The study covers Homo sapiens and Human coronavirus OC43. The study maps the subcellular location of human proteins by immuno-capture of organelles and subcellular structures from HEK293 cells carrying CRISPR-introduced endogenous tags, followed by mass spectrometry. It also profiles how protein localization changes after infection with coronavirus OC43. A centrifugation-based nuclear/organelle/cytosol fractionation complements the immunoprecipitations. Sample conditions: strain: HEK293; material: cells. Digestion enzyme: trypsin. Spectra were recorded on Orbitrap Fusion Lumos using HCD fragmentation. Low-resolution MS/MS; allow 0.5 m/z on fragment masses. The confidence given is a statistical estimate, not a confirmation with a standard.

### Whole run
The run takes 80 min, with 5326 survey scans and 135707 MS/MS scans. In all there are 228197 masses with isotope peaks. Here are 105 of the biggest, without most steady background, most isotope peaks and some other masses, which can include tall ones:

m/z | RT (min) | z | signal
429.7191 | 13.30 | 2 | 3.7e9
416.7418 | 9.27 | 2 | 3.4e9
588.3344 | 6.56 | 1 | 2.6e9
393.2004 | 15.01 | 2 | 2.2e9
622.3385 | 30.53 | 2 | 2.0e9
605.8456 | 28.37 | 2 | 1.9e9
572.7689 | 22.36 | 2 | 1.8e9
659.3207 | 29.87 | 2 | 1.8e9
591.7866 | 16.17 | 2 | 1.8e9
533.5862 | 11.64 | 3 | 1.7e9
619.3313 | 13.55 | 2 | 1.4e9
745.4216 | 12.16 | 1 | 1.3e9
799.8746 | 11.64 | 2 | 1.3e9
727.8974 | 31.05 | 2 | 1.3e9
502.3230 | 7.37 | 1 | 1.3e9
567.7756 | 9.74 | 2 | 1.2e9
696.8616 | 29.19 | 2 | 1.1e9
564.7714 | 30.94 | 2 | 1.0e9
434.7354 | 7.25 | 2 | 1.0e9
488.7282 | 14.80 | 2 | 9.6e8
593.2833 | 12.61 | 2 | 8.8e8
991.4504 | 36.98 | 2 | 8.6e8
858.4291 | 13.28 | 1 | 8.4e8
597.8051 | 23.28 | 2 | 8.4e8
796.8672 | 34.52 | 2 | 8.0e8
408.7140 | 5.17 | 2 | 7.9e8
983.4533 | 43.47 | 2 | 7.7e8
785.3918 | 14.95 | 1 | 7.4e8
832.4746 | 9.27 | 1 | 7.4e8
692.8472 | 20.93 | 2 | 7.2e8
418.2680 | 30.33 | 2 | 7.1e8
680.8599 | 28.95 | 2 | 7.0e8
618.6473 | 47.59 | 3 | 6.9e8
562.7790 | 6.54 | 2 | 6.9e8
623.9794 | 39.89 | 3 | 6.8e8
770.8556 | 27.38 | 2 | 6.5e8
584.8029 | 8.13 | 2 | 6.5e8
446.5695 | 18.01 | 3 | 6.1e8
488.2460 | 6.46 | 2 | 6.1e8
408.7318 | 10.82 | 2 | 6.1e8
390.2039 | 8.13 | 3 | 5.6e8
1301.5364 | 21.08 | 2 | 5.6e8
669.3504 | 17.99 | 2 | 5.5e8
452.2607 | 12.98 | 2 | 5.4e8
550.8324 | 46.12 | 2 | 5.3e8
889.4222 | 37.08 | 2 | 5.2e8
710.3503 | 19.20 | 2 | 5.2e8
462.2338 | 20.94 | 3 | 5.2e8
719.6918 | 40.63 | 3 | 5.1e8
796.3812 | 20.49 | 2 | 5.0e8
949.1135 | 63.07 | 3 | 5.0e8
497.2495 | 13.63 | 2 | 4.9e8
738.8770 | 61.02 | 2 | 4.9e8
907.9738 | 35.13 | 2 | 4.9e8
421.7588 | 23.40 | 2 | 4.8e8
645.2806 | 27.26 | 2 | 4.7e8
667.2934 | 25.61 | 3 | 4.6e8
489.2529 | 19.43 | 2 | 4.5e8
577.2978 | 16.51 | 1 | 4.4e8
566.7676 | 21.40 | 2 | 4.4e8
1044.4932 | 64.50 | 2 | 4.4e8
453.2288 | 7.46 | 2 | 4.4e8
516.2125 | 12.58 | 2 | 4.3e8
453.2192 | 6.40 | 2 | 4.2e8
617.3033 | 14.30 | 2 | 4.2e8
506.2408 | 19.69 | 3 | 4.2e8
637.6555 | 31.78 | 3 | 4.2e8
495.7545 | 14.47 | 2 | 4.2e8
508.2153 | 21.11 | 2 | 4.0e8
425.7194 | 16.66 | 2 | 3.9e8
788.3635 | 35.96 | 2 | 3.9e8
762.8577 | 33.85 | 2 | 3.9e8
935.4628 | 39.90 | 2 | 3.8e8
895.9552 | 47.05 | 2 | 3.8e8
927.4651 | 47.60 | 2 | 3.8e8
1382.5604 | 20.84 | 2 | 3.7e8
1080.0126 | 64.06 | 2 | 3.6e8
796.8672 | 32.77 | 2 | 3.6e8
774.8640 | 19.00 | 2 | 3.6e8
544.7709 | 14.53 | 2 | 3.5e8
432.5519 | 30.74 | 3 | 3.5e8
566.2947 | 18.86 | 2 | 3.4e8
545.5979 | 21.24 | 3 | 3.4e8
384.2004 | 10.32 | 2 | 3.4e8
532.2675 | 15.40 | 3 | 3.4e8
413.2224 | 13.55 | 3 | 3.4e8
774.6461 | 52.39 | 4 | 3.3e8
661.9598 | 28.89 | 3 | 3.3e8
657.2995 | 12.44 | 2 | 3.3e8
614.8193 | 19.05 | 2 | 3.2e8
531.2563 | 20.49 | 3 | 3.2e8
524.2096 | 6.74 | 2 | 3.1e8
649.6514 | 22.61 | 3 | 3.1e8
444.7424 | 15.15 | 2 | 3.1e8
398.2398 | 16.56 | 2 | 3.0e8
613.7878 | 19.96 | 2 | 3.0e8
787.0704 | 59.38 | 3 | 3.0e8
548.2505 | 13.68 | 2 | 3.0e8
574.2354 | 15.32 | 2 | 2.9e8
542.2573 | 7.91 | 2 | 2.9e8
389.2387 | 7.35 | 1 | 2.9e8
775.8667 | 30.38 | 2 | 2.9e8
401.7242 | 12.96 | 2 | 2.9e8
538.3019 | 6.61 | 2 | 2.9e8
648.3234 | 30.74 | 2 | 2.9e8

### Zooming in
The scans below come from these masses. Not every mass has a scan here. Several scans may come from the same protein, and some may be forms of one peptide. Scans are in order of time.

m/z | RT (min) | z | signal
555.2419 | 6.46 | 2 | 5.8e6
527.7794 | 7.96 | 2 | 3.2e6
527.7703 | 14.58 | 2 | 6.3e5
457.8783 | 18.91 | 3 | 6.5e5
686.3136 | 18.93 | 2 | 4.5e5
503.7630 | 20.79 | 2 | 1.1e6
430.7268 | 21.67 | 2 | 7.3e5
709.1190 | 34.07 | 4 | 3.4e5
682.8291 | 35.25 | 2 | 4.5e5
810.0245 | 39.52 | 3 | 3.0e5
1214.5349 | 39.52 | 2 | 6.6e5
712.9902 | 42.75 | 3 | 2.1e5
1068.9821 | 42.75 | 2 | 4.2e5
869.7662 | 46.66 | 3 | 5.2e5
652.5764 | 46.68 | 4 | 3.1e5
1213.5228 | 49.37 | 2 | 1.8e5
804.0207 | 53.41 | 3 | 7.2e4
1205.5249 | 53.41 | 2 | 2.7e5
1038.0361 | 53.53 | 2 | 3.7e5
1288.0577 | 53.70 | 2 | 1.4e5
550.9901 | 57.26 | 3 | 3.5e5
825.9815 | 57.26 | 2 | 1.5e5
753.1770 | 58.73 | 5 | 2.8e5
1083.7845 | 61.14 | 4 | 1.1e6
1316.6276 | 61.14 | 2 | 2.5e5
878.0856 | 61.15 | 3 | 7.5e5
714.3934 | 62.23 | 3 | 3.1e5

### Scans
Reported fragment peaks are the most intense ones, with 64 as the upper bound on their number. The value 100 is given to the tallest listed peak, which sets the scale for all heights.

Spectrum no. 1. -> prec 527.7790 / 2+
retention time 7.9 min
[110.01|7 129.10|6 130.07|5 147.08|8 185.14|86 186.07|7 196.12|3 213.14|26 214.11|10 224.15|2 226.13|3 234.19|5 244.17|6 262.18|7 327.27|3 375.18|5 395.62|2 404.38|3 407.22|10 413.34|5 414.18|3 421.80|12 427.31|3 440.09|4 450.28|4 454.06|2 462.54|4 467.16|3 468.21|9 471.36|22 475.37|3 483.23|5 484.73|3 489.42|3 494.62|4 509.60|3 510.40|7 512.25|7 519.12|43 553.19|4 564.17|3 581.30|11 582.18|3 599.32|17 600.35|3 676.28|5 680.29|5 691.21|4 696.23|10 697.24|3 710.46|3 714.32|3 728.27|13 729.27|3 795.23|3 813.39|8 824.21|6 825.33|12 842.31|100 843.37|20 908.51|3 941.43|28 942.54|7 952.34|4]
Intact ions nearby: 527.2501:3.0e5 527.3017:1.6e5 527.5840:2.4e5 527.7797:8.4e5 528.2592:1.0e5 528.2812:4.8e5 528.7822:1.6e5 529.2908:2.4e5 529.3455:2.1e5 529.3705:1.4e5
Suggested sequence: IVNESHLDK - 99%
Assignments: [(110.01, "H immonium"), (129.10, "y1-H2O"), (147.08, "y1"), (185.14, "a2"), (213.14, "b2"), (244.17, "y2-H2O"), (262.18, "y2"), (327.27, "b3"), (375.18, "y3"), (421.80, "y7 2+"), (471.36, "y8 2+"), (512.25, "y4"), (519.12, "precursor-H2O 2+"), (581.30, "y5-H2O"), (599.32, "y5"), (600.35, "y5 13C"), (680.29, "b6"), (728.27, "y6"), (729.27, "y6 13C"), (825.33, "y7-NH3"), (842.31, "y7"), (843.37, "y7 13C"), (908.51, "b8"), (941.43, "y8"), (942.54, "y8 13C")]

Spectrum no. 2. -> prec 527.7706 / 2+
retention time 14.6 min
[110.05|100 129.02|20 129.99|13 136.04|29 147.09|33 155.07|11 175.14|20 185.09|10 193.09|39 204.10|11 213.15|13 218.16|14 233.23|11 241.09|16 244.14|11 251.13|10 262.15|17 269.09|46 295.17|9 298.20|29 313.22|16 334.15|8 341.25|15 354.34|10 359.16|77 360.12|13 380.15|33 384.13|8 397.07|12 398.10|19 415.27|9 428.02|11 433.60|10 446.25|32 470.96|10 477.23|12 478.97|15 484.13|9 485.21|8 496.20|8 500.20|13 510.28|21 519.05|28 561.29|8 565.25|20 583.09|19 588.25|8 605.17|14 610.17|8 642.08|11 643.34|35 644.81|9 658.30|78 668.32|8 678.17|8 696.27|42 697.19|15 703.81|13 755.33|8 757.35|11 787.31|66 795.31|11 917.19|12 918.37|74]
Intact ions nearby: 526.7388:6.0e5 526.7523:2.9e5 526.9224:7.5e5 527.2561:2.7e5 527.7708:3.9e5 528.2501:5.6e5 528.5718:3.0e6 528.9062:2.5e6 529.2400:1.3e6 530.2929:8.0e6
Suggested sequence: HC[+57.0215]VSVIPDK - 99%
Assignments: [(129.02, "y1-H2O"), (147.09, "y1"), (244.14, "y2-H2O"), (262.15, "y2"), (298.20, "b2"), (359.16, "y3"), (360.12, "y3 13C"), (397.07, "b3"), (484.13, "b4"), (565.25, "b5-H2O"), (658.30, "y6"), (668.32, "a6"), (678.17, "b6-H2O"), (696.27, "b6"), (697.19, "b6 13C"), (757.35, "y7")]

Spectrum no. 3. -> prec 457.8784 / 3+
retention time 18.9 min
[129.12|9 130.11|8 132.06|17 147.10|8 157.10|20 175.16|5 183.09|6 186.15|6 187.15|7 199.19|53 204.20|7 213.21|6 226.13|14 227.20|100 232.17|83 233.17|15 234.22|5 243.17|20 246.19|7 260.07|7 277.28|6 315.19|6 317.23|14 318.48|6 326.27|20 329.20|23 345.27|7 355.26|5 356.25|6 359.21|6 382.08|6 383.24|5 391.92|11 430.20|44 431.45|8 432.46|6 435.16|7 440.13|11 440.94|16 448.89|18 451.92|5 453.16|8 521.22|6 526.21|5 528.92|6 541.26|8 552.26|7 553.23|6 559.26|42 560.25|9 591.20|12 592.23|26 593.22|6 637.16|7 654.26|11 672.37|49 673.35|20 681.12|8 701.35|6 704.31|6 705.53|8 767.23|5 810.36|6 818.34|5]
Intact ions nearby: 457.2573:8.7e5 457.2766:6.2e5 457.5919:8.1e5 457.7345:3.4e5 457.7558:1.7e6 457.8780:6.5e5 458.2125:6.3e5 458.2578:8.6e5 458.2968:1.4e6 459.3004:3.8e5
Suggested sequence: EHDAVEVADC[+57.0215]VK - 99%
Assignments: [(129.12, "y1-H2O"), (147.10, "y1"), (227.20, "b4 2+"), (246.19, "y2"), (382.08, "b3"), (435.16, "b4-H2O"), (453.16, "b4"), (521.22, "y4"), (552.26, "b5"), (592.23, "y5"), (593.22, "y5 13C")]

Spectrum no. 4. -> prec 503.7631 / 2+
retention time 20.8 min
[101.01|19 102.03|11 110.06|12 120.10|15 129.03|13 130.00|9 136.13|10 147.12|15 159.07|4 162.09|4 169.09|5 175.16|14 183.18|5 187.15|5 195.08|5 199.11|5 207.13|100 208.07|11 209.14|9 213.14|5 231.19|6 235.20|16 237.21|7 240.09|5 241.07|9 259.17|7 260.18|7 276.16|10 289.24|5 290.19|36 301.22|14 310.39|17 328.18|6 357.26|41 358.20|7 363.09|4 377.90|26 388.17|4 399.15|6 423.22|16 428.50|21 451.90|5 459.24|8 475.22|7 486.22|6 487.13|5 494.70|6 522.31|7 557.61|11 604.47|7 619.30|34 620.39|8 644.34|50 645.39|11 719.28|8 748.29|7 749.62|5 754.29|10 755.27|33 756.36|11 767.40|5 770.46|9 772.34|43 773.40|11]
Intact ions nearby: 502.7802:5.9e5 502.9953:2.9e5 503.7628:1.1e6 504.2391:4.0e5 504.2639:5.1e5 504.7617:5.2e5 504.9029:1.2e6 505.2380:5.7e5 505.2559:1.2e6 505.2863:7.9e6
Suggested sequence: SFQSEAPLK - 99%
Assignments: [(120.10, "F immonium"), (129.03, "y1-H2O"), (147.12, "y1"), (207.13, "a2"), (235.20, "b2"), (357.26, "y3"), (358.20, "y3 13C"), (363.09, "b3"), (428.50, "y4"), (644.34, "y6"), (645.39, "y6 13C"), (772.34, "y7"), (773.40, "y7 13C")]

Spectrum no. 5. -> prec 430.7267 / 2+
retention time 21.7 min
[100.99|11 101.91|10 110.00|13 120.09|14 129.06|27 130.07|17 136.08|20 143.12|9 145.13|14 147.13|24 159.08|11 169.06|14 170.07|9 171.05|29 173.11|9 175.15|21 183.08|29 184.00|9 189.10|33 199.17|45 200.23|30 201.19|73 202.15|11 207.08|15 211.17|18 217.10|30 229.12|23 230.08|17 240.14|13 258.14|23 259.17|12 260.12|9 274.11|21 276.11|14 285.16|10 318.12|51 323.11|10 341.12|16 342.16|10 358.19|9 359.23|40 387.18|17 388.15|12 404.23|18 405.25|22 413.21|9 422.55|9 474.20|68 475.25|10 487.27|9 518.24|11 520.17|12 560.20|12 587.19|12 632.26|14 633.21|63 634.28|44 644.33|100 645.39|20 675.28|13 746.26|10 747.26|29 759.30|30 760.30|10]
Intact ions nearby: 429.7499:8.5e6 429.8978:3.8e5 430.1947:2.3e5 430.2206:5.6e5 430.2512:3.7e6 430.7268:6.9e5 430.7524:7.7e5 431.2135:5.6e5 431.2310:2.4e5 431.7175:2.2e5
Suggested sequence: TDGIDLAR - 99%
Assignments: [(175.15, "y1"), (189.10, "a2"), (217.10, "b2"), (274.11, "b3"), (359.23, "y3"), (387.18, "b4"), (474.20, "y4"), (475.25, "y4 13C"), (644.33, "y6"), (645.39, "y6 13C"), (759.30, "y7"), (760.30, "y7 13C")]

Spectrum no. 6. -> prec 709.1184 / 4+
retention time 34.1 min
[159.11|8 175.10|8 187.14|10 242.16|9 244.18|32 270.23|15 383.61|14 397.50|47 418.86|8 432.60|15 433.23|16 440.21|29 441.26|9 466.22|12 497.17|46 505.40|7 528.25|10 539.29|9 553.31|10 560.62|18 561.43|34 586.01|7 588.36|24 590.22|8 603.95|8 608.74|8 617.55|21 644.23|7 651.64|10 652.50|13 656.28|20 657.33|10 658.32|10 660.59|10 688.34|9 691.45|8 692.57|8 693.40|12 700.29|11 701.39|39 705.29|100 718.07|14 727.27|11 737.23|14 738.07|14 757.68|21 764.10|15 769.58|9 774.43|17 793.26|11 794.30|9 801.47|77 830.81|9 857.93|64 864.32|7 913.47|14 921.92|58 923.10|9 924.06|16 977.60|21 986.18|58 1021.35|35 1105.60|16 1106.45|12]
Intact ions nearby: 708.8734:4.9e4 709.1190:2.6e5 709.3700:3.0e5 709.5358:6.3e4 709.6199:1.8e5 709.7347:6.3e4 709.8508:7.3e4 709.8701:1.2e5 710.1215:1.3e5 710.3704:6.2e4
Suggested sequence: RLEEQHAQQLSLLIAEQEREQER - 99%
Assignments: [(175.10, "y1"), (270.23, "b2"), (397.50, "b6 2+"), (497.17, "b8 2+"), (505.40, "y12 3+"), (528.25, "b4"), (561.43, "y4"), (617.55, "b10 2+"), (644.23, "y10 2+"), (656.28, "b5"), (657.33, "b5 13C"), (757.68, "y12 2+"), (830.81, "b14 2+"), (857.93, "y14 2+"), (864.32, "b7"), (921.92, "y15 2+"), (1021.35, "y17 2+")]

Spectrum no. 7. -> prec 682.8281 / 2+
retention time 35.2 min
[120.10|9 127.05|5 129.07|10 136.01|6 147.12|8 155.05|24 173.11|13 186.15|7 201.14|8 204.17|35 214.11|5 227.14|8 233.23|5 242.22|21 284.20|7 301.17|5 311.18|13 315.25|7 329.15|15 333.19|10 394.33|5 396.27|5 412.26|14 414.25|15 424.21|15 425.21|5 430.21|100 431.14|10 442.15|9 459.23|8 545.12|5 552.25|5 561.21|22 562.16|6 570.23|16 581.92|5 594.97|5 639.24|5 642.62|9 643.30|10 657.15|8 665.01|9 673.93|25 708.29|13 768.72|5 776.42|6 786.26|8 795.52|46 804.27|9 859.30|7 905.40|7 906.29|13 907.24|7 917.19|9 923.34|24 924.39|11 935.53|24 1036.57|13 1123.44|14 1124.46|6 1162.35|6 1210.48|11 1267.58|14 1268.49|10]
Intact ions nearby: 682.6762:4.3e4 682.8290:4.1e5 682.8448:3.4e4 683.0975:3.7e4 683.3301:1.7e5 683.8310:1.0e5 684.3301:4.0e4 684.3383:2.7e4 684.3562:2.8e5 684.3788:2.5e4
Suggested sequence: PGSSLQSFMPEGK - 99%
Assignments: [(120.10, "F immonium"), (127.05, "a2"), (129.07, "y1-H2O"), (147.12, "y1"), (155.05, "b2"), (186.15, "y2-H2O"), (204.17, "y2"), (214.11, "a3"), (242.22, "b3"), (301.17, "a4"), (311.18, "b4-H2O"), (315.25, "y3-H2O"), (329.15, "b4"), (333.19, "y3"), (412.26, "y4-H2O"), (414.25, "a5"), (424.21, "b5-H2O"), (425.21, "b5-H2O 13C"), (430.21, "y4"), (431.14, "y4 13C"), (442.15, "b5"), (552.25, "b6-H2O"), (561.21, "y5"), (562.16, "y5 13C"), (570.23, "b6"), (639.24, "b7-H2O"), (657.15, "b7"), (673.93, "precursor-H2O 2+"), (708.29, "y6"), (776.42, "a8"), (786.26, "b8-H2O"), (795.52, "y7"), (804.27, "b8"), (905.40, "y8-H2O"), (906.29, "y8-NH3"), (907.24, "y8-NH3 13C"), (923.34, "y8"), (924.39, "y8 13C"), (935.53, "b9"), (1036.57, "y9"), (1123.44, "y10"), (1124.46, "y10 13C"), (1210.48, "y11"), (1267.58, "y12"), (1268.49, "y12 13C")]

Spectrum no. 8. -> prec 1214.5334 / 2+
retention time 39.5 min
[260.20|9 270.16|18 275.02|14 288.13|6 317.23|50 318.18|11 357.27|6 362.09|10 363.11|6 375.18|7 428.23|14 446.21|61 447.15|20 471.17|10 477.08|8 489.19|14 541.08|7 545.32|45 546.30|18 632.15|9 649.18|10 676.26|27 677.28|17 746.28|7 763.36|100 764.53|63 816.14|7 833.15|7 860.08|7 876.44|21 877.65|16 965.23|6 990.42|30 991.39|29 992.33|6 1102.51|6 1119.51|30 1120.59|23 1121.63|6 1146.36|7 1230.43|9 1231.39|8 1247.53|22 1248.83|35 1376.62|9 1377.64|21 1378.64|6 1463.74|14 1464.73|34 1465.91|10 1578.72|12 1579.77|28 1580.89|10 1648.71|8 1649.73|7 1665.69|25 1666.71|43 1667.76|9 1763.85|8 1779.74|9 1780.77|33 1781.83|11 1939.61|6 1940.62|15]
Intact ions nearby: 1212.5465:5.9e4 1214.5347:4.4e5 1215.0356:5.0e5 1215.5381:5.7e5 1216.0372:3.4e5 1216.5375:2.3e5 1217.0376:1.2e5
Suggested sequence: SSLSNC[+57.0215]NSDSEQENISMVEGLK - 99%
Assignments: [(260.20, "y2"), (270.16, "b3-H2O"), (288.13, "b3"), (317.23, "y3"), (357.27, "b4-H2O"), (375.18, "b4"), (428.23, "y4-H2O"), (446.21, "y4"), (447.15, "y4 13C"), (471.17, "b5-H2O"), (489.19, "b5"), (545.32, "y5"), (546.30, "y5 13C"), (632.15, "b6-NH3"), (649.18, "b6"), (676.26, "y6"), (746.28, "b7-NH3"), (763.36, "y7"), (764.53, "y7 13C"), (876.44, "y8"), (965.23, "b9"), (990.42, "y9"), (1102.51, "y10-NH3"), (1119.51, "y10"), (1120.59, "y10 13C"), (1247.53, "y11"), (1376.62, "y12"), (1463.74, "y13"), (1578.72, "y14"), (1665.69, "y15"), (1779.74, "y16")]

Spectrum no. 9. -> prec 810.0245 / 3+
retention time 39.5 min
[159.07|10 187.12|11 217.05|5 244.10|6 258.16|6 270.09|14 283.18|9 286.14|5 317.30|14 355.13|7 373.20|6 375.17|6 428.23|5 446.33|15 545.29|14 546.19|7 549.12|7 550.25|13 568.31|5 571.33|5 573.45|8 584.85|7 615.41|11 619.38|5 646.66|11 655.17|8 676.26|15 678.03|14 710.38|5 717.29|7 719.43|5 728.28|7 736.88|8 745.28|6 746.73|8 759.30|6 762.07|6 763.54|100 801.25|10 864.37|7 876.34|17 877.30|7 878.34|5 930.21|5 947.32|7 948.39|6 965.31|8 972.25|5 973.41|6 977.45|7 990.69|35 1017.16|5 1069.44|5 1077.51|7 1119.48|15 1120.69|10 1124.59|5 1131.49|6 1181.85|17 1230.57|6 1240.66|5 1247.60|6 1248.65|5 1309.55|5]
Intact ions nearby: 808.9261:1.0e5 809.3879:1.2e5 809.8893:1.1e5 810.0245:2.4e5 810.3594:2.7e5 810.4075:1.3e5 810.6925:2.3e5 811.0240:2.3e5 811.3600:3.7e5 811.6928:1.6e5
The same neutral mass as scan 8, in a different charge state and at about the same time. Recurring here: that scan's y4, y5, y6, y7, y8, y9, y10 and y11.
Suggested sequence: SSLSNC[+57.0215]NSDSEQENISMVEGLK - 99%
Assignments: [(159.07, "y3 2+"), (270.09, "b3-H2O"), (317.30, "y3"), (375.17, "b4"), (428.23, "y4-H2O"), (446.33, "y4"), (545.29, "y5"), (615.41, "y11-H2O 2+"), (676.26, "y6"), (763.54, "y7"), (876.34, "y8"), (877.30, "y8 13C"), (947.32, "b9-H2O"), (965.31, "b9"), (990.69, "y9"), (1119.48, "y10"), (1247.60, "y11"), (1248.65, "y11 13C"), (1309.55, "b12")]

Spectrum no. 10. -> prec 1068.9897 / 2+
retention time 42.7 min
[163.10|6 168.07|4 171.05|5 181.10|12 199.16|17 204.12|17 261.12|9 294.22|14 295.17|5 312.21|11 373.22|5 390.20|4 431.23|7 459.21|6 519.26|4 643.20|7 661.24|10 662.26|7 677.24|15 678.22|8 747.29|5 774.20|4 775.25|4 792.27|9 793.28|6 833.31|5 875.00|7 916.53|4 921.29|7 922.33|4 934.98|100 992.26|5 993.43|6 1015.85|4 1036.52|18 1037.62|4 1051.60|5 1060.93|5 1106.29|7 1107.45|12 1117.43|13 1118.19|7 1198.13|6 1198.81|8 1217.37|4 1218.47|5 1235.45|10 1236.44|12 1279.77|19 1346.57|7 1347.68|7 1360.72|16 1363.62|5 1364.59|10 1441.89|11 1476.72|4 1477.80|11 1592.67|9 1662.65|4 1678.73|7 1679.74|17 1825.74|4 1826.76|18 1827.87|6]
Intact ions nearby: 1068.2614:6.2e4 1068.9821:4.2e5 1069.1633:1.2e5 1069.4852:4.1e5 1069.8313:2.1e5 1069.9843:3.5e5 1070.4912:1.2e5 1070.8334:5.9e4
Suggested sequence: PTIFSDLQENAEDGTEENK - 90%
Assignments: [(171.05, "a2"), (181.10, "b2-H2O"), (199.16, "b2"), (261.12, "y2"), (294.22, "b3-H2O"), (312.21, "b3"), (373.22, "y3-NH3"), (390.20, "y3"), (431.23, "a4"), (459.21, "b4"), (519.26, "y4"), (643.20, "b6-H2O"), (661.24, "b6"), (677.24, "y6"), (678.22, "y6 13C"), (775.25, "y7-NH3"), (792.27, "y7"), (793.28, "y7 13C"), (921.29, "y8"), (922.33, "y8 13C"), (992.26, "y9"), (1106.29, "y10"), (1117.43, "a10"), (1217.37, "y11-H2O"), (1218.47, "y11-NH3"), (1235.45, "y11"), (1346.57, "y12-NH3"), (1347.68, "y12-NH3 13C"), (1363.62, "y12"), (1476.72, "y13"), (1678.73, "y15"), (1825.74, "y16")]

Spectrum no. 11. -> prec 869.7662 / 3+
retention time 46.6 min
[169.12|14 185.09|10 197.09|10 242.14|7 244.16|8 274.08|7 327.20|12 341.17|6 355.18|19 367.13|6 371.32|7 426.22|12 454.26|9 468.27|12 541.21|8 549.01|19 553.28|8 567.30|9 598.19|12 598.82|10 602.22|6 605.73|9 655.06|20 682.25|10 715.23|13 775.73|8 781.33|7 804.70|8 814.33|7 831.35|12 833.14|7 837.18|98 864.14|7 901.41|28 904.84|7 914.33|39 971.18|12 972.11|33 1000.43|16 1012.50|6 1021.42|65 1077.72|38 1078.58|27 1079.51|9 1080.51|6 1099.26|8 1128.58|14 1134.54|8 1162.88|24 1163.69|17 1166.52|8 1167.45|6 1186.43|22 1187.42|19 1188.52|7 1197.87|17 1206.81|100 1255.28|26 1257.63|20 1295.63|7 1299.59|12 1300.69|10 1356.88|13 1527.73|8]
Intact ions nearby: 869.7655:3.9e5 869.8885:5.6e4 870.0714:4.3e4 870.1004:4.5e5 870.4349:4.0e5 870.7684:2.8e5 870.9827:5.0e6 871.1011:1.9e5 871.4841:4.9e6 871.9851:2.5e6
Suggested sequence: VPSGLIVDYHNLLSQC[+57.0215]EESYRK - 99%
Assignments: [(169.12, "a2"), (197.09, "b2"), (341.17, "b4"), (426.22, "a5"), (454.26, "b5"), (553.28, "y4"), (567.30, "b6"), (598.19, "b11 2+"), (655.06, "b12 2+"), (682.25, "y5"), (775.73, "y19 3+"), (781.33, "b8"), (804.70, "y20 3+"), (837.18, "y21 3+"), (864.14, "precursor-H2O 3+"), (904.84, "y14-H2O 2+"), (914.33, "y14 2+"), (971.18, "y7 or y15 2+"), (1021.42, "y16 2+"), (1077.72, "y17 2+"), (1099.26, "y8"), (1134.54, "y18 2+"), (1162.88, "y19 2+"), (1186.43, "y9"), (1187.42, "y9 13C"), (1299.59, "y10"), (1300.69, "y10 13C")]

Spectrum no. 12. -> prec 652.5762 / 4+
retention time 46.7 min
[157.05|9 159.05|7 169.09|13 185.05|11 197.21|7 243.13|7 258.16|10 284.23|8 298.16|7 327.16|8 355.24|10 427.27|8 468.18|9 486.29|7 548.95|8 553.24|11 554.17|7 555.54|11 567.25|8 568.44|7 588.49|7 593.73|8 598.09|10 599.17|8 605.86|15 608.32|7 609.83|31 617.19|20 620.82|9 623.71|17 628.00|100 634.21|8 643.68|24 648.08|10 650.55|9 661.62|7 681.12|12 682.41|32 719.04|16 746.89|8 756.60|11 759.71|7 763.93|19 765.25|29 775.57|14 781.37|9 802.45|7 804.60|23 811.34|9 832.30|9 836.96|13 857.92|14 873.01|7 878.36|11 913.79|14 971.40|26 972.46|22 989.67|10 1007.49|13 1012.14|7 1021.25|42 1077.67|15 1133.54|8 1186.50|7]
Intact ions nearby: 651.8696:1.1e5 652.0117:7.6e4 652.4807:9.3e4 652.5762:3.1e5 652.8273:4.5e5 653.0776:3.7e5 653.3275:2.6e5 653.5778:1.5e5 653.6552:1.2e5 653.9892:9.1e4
The same neutral mass as scan 11, in a different charge state and at about the same time. The peaks in common include scan 11's y4, y5, y9, y16 2+, y17 2+, y19 3+, y20 3+ and y21 3+.
Suggested sequence: VPSGLIVDYHNLLSQC[+57.0215]EESYRK - 99%
Assignments: [(169.09, "a2"), (197.21, "b2"), (284.23, "b3"), (486.29, "y7 2+"), (553.24, "y4"), (555.54, "y13 3+"), (567.25, "b6"), (593.73, "y9 2+"), (609.83, "y14 3+"), (650.55, "y10 2+"), (681.12, "y16 3+"), (682.41, "y5"), (719.04, "y17 3+"), (756.60, "y18 3+"), (763.93, "y12 2+"), (775.57, "y19 3+"), (781.37, "b8"), (804.60, "y20 3+"), (811.34, "y6"), (832.30, "y13 2+"), (836.96, "y21 3+"), (913.79, "y14 2+"), (971.40, "y7"), (1012.14, "y16-H2O 2+"), (1021.25, "y16 2+"), (1077.67, "y17 2+"), (1186.50, "y9")]

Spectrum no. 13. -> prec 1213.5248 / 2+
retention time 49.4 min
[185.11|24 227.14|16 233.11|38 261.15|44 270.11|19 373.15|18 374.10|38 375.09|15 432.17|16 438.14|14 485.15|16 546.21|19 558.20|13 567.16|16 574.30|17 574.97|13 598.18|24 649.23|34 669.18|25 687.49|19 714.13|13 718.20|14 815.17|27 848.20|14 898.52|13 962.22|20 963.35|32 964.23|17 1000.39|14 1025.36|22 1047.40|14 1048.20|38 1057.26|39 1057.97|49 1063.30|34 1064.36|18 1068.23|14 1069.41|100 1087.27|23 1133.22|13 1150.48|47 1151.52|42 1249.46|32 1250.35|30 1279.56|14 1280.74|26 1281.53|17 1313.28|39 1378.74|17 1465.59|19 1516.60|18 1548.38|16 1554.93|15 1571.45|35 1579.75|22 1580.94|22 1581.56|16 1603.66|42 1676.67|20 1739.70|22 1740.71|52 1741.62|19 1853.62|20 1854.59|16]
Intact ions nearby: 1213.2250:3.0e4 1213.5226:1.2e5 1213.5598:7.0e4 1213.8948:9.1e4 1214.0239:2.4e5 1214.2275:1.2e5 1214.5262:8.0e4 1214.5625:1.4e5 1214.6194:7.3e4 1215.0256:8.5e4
Suggested sequence: LAEPYLC[+57.0215]DSQVSTFTM[+15.9949]EC[+57.0215]MK - 99%
Assignments: [(185.11, "b2"), (438.14, "y3"), (546.21, "a5"), (567.16, "y4"), (574.30, "b5"), (669.18, "b6-H2O"), (687.49, "b6"), (714.13, "y5"), (815.17, "y6"), (962.22, "y7 or b8"), (1057.26, "y17 2+"), (1063.30, "y8"), (1064.36, "y8 13C"), (1150.48, "y9"), (1151.52, "y9 13C"), (1249.46, "y10"), (1250.35, "y10 13C"), (1579.75, "y13"), (1580.94, "y13 13C"), (1739.70, "y14")]

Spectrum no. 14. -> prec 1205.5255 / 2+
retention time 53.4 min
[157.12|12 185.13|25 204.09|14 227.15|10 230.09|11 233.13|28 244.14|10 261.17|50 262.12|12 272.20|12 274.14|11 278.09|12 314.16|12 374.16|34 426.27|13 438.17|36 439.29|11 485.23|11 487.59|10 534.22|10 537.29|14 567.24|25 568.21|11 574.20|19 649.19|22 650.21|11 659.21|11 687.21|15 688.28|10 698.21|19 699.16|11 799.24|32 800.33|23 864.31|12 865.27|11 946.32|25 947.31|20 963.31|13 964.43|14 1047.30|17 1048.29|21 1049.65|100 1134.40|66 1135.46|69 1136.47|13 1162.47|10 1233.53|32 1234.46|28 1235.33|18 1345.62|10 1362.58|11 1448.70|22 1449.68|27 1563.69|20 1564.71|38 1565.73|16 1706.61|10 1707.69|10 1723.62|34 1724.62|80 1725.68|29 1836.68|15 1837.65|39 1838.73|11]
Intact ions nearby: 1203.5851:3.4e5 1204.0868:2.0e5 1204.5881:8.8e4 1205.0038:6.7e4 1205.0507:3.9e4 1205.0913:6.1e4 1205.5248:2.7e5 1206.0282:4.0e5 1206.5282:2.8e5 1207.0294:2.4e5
Compared with scan 13, the neutral mass is about 16.00 Da lighter. Recurring here: that scan's b2, b5, b6, y3 and y4. Shifted by that mass: that scan's y5 to 698.21, y6 to 799.24, y8 to 1047.30, y9 to 1134.40, y10 to 1233.53.
Suggested sequence: LAEPYLC[+57.0215]DSQVSTFTMEC[+57.0215]MK - 99%
Assignments: [(157.12, "a2"), (185.13, "b2"), (261.17, "y2-NH3"), (278.09, "y2"), (314.16, "b3"), (438.17, "y3"), (439.29, "y3 13C"), (567.24, "y4"), (568.21, "y4 13C"), (574.20, "b5"), (687.21, "b6"), (698.21, "y5"), (699.16, "y5 13C"), (799.24, "y6"), (946.32, "y7"), (1047.30, "y8"), (1049.65, "b9"), (1134.40, "y9"), (1233.53, "y10"), (1234.46, "y10 13C"), (1345.62, "b12-H2O"), (1448.70, "y12"), (1563.69, "y13"), (1706.61, "y14-NH3"), (1707.69, "y14-NH3 13C"), (1723.62, "y14"), (1836.68, "y15")]

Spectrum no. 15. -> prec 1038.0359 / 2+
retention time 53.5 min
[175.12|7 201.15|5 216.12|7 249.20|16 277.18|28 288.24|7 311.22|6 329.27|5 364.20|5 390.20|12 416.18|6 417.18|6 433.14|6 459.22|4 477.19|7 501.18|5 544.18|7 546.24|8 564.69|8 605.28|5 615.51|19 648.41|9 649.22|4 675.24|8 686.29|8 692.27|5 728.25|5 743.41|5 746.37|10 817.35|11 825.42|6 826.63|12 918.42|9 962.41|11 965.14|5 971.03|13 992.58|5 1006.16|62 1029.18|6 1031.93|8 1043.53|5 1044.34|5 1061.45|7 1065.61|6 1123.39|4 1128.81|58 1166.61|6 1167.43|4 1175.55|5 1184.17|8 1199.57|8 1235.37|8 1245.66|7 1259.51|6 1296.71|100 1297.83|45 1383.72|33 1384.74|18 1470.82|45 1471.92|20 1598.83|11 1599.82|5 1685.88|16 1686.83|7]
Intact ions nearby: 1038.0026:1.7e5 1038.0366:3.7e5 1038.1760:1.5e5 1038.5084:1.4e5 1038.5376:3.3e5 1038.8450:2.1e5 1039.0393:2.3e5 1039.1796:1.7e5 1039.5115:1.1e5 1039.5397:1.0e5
Suggested sequence: YLLSQSSPAPLTAAEEELR - 99%
Assignments: [(175.12, "y1"), (249.20, "a2"), (277.18, "b2"), (288.24, "y2"), (390.20, "b3"), (459.22, "b4-H2O"), (477.19, "b4"), (546.24, "y4"), (564.69, "y10 2+"), (605.28, "b5"), (675.24, "y5 or b6-NH3"), (746.37, "y6"), (817.35, "y7"), (918.42, "y8"), (1029.18, "precursor-H2O 2+"), (1128.81, "y10"), (1199.57, "y11"), (1296.71, "y12"), (1297.83, "y12 13C"), (1383.72, "y13"), (1384.74, "y13 13C"), (1470.82, "y14"), (1471.92, "y14 13C"), (1598.83, "y15"), (1599.82, "y15 13C"), (1685.88, "y16"), (1686.83, "y16 13C")]

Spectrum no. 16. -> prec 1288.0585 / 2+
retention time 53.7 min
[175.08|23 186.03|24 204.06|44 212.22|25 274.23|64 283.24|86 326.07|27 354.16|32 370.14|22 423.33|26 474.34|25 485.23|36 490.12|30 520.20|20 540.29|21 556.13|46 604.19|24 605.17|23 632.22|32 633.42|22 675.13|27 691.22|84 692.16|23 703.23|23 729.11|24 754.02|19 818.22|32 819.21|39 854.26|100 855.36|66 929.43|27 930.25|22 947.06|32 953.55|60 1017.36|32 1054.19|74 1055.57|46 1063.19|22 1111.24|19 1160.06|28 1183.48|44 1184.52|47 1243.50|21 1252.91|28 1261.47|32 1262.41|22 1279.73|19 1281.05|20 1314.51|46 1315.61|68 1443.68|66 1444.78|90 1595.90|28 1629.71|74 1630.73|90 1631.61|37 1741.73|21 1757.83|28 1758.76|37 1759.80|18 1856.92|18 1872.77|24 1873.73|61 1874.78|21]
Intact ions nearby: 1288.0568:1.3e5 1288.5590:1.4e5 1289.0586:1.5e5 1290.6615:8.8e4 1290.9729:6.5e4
Suggested sequence: APNASDFDQWEMETVYSNSEVR - 99%
Assignments: [(175.08, "y1"), (274.23, "y2"), (283.24, "b3"), (326.07, "a4"), (354.16, "b4"), (423.33, "b5-H2O"), (490.12, "y4"), (556.13, "b6"), (604.19, "y5"), (675.13, "a7"), (691.22, "y6"), (692.16, "y6 13C"), (703.23, "b7"), (818.22, "b8"), (854.26, "y7"), (855.36, "y7 13C"), (929.43, "b9-NH3"), (953.55, "y8"), (1054.19, "y9"), (1183.48, "y10"), (1243.50, "b11-H2O or y21-H2O 2+"), (1252.91, "y21 2+"), (1261.47, "b11"), (1262.41, "b11 13C"), (1314.51, "y11"), (1443.68, "y12"), (1629.71, "y13"), (1630.73, "y13 13C"), (1757.83, "y14"), (1758.76, "y14 13C"), (1872.77, "y15")]

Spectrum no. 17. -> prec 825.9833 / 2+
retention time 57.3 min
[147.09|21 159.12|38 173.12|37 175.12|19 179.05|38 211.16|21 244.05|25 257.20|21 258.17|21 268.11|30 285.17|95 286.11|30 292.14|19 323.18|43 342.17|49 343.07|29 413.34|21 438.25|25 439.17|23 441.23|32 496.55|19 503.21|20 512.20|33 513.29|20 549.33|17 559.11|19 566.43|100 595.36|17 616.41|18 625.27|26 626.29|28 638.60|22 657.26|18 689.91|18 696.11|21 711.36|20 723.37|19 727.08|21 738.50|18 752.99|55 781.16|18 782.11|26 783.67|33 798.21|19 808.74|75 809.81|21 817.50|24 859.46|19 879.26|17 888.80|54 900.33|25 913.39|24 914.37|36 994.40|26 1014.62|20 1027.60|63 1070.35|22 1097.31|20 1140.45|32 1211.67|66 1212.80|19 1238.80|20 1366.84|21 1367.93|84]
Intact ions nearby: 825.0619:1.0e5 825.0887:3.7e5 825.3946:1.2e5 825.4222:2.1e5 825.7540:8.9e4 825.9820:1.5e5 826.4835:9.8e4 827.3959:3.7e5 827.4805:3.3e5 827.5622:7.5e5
Suggested sequence: FHGVAILSPLLNIEK - 99%
Assignments: [(147.09, "y1"), (257.20, "a2"), (285.17, "b2"), (342.17, "b3"), (413.34, "b8 2+ or a4"), (441.23, "b4"), (503.21, "y4"), (512.20, "b5"), (616.41, "y5"), (625.27, "b6"), (711.36, "y6-H2O"), (738.50, "b7"), (1366.84, "y13")]

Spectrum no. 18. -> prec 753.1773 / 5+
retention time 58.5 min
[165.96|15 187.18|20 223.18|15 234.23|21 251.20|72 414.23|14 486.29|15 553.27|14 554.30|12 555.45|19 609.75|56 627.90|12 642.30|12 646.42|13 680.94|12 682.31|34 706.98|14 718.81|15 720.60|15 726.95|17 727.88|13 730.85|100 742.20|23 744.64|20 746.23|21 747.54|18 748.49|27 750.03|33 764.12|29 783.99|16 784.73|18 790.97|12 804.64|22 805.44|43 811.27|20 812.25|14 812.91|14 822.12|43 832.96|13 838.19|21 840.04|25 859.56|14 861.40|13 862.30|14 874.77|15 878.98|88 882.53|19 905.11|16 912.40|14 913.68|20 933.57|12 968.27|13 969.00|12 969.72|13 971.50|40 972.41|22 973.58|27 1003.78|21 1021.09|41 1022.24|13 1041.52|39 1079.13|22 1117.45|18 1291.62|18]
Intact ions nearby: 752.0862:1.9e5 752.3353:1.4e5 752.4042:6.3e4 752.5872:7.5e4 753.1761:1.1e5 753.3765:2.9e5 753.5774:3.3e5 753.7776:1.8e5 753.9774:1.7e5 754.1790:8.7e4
Compared with scan 11, this peptide measures about 1154.57 Da heavier. The peaks in common include that scan's y4, y5 and y16 2+.
Suggested sequence: LHYDILEDRVPSGLIVDYHNLLSQC[+57.0215]EESYRK - 99%
Assignments: [(223.18, "a2"), (251.20, "b2"), (414.23, "b3"), (486.29, "y7 2+"), (553.27, "y4"), (627.90, "b10 2+"), (642.30, "b5"), (682.31, "y5"), (706.98, "y11 2+"), (748.49, "b13 2+"), (764.12, "y12 2+"), (811.27, "y6"), (822.12, "b21 3+"), (861.40, "b15 2+"), (969.00, "b17 2+"), (971.50, "y7"), (972.41, "y7 13C"), (1021.09, "y16 2+")]

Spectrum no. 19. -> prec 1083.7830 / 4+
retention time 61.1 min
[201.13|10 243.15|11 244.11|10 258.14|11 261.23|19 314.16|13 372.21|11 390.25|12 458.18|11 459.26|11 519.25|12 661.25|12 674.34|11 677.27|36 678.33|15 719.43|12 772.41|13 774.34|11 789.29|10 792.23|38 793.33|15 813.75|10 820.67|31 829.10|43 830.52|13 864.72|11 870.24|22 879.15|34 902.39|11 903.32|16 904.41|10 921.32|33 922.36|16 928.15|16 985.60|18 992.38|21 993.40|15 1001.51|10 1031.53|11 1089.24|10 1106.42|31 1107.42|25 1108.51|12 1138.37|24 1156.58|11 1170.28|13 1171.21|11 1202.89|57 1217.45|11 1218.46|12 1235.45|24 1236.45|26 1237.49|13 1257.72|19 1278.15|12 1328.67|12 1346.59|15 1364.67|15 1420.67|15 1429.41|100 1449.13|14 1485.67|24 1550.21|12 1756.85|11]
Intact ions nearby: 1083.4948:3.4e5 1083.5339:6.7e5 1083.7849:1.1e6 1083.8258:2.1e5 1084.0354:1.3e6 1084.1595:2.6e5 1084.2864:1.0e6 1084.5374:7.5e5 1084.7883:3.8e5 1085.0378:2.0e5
Suggested sequence: ISMVNNIIHNNEGYGVVLVKPTIFSDLQENAEDGTEENK at M+1 - 25%; alternatively ISMVNNIIHN[+0.9840]NEGYGVVLVKPTIFSDLQENAEDGTEENK - 25%; alternatively ISMVNNIIHNN[+0.9840]EGYGVVLVKPTIFSDLQENAEDGTEENK - 25%; alternatively ISMVN[+0.9840]NIIHNNEGYGVVLVKPTIFSDLQENAEDGTEENK - 5%
Assignments for the leading candidate: [(201.13, "b2"), (243.15, "y2-H2O"), (261.23, "y2"), (314.16, "b3-H2O"), (372.21, "y3-H2O"), (390.25, "y3"), (519.25, "y4"), (677.27, "y6"), (678.33, "y6 13C"), (772.41, "b7"), (774.34, "y7-H2O"), (792.23, "y7"), (793.33, "y7 13C"), (829.10, "b15 2+"), (903.32, "y8-H2O"), (904.41, "y8-H2O 13C"), (921.32, "y8"), (922.36, "y8 13C"), (928.15, "b17 2+"), (992.38, "y9"), (993.40, "y9 13C"), (1089.24, "b20-H2O 2+"), (1106.42, "y10"), (1107.42, "y10 13C"), (1217.45, "y11-H2O"), (1218.46, "y11-NH3"), (1235.45, "y11"), (1346.59, "y12-NH3")]

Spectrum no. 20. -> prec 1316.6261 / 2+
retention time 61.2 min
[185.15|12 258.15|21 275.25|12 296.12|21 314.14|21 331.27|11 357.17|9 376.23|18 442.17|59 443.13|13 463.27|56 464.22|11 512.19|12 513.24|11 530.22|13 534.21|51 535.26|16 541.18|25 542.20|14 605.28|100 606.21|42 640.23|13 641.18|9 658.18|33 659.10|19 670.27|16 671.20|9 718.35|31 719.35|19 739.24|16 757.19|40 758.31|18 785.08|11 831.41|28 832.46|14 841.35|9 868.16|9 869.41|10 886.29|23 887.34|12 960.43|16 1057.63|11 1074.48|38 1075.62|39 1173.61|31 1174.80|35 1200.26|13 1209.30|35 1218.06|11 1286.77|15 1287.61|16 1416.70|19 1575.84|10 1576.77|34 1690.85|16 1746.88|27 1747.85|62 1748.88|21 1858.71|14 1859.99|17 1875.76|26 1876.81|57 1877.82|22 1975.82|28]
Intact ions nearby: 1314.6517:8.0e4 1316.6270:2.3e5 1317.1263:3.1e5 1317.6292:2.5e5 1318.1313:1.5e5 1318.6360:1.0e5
Suggested sequence: TDPSEQVEGNC[+57.0215]EIVNELIAASTQK - 99%
Assignments: [(258.15, "y2-NH3"), (275.25, "y2"), (296.12, "b3-H2O"), (314.14, "b3"), (376.23, "y3"), (463.27, "y4"), (464.22, "y4 13C"), (512.19, "b5-H2O"), (530.22, "b5"), (534.21, "y5"), (535.26, "y5 13C"), (605.28, "y6"), (606.21, "y6 13C"), (640.23, "b6-H2O"), (658.18, "b6"), (718.35, "y7"), (719.35, "y7 13C"), (739.24, "b7-H2O"), (757.19, "b7"), (758.31, "b7 13C"), (831.41, "y8"), (832.46, "y8 13C"), (868.16, "b8-H2O"), (869.41, "b8-NH3"), (886.29, "b8"), (887.34, "b8 13C"), (960.43, "y9"), (1074.48, "y10"), (1173.61, "y11"), (1286.77, "y12"), (1575.84, "y14"), (1746.88, "y16"), (1875.76, "y17")]

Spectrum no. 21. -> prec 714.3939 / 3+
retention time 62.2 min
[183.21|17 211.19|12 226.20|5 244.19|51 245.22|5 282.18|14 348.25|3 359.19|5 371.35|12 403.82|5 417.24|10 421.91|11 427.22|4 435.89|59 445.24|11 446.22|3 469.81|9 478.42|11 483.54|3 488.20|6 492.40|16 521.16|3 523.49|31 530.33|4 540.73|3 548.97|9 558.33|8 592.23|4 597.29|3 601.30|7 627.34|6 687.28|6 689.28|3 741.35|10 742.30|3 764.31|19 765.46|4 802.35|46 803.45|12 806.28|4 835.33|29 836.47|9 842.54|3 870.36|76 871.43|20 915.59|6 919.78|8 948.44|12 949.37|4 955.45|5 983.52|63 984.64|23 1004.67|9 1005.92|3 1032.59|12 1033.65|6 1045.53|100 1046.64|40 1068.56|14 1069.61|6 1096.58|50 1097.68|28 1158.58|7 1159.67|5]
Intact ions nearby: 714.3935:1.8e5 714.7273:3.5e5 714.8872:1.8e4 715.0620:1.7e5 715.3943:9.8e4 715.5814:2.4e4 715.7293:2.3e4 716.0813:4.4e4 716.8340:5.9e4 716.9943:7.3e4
Suggested sequence: not identified

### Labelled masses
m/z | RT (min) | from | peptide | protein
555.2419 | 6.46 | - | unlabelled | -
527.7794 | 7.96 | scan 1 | IVNESHLDK | CCP110
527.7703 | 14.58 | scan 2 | HC[+57.0215]VSVIPDK | CCP110
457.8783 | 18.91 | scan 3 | EHDAVEVADC[+57.0215]VK | CCP110
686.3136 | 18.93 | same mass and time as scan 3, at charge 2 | EHDAVEVADC[+57.0215]VK | CCP110
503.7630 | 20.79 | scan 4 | SFQSEAPLK | CCP110
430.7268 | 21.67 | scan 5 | TDGIDLAR | CCP110
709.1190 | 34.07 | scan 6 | RLEEQHAQQLSLLIAEQEREQER | CCP110
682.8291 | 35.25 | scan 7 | PGSSLQSFMPEGK | SHCBP1
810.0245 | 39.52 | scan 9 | SSLSNC[+57.0215]NSDSEQENISMVEGLK | SHCBP1
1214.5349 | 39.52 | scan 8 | SSLSNC[+57.0215]NSDSEQENISMVEGLK | SHCBP1
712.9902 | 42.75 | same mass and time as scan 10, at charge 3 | PTIFSDLQENAEDGTEENK | SHCBP1
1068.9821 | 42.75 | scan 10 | PTIFSDLQENAEDGTEENK | SHCBP1
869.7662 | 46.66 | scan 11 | VPSGLIVDYHNLLSQC[+57.0215]EESYRK | SHCBP1
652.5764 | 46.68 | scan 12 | VPSGLIVDYHNLLSQC[+57.0215]EESYRK | SHCBP1
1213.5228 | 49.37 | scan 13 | LAEPYLC[+57.0215]DSQVSTFTM[+15.9949]EC[+57.0215]MK | SHCBP1
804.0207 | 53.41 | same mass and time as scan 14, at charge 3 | LAEPYLC[+57.0215]DSQVSTFTMEC[+57.0215]MK | SHCBP1
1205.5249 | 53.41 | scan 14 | LAEPYLC[+57.0215]DSQVSTFTMEC[+57.0215]MK | SHCBP1
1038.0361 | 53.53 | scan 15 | YLLSQSSPAPLTAAEEELR | TWF1
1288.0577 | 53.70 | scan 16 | APNASDFDQWEMETVYSNSEVR | CCP110
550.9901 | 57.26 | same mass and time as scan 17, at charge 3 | FHGVAILSPLLNIEK | CCP110
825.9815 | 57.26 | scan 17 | FHGVAILSPLLNIEK | CCP110
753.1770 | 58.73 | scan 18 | LHYDILEDRVPSGLIVDYHNLLSQC[+57.0215]EESYRK | SHCBP1
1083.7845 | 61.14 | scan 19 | ISMVNNIIHNNEGYGVVLVKPTIFSDLQENAEDGTEENK at M+1 (only a guess) | SHCBP1, if the peptide is right
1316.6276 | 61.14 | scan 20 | TDPSEQVEGNC[+57.0215]EIVNELIAASTQK | SHCBP1
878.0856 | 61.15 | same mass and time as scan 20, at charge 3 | TDPSEQVEGNC[+57.0215]EIVNELIAASTQK | SHCBP1
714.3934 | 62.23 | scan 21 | unlabelled | -

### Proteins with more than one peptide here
- Scans 1, 2, 3, 4, 5, 6, 16 and 17: 8 peptides of Centriolar coiled-coil protein of 110 kDa (CCP110, O43303). These scans cover residues 38-52, 94-115, 156-163, 255-275, 284-292, 658-680 and 836-844 of its 1012 residues.
- Scans 7, 8, 9, 10, 11, 12, 13, 14, 18 and 20: 7 peptides of SHC SH2 domain-binding protein 1 (SHCBP1, Q8NEM2). These scans cover residues 52-64, 144-163, 230-260, 266-287, 549-567 and 602-625 of its 672 residues. Scan 19 may belong here too.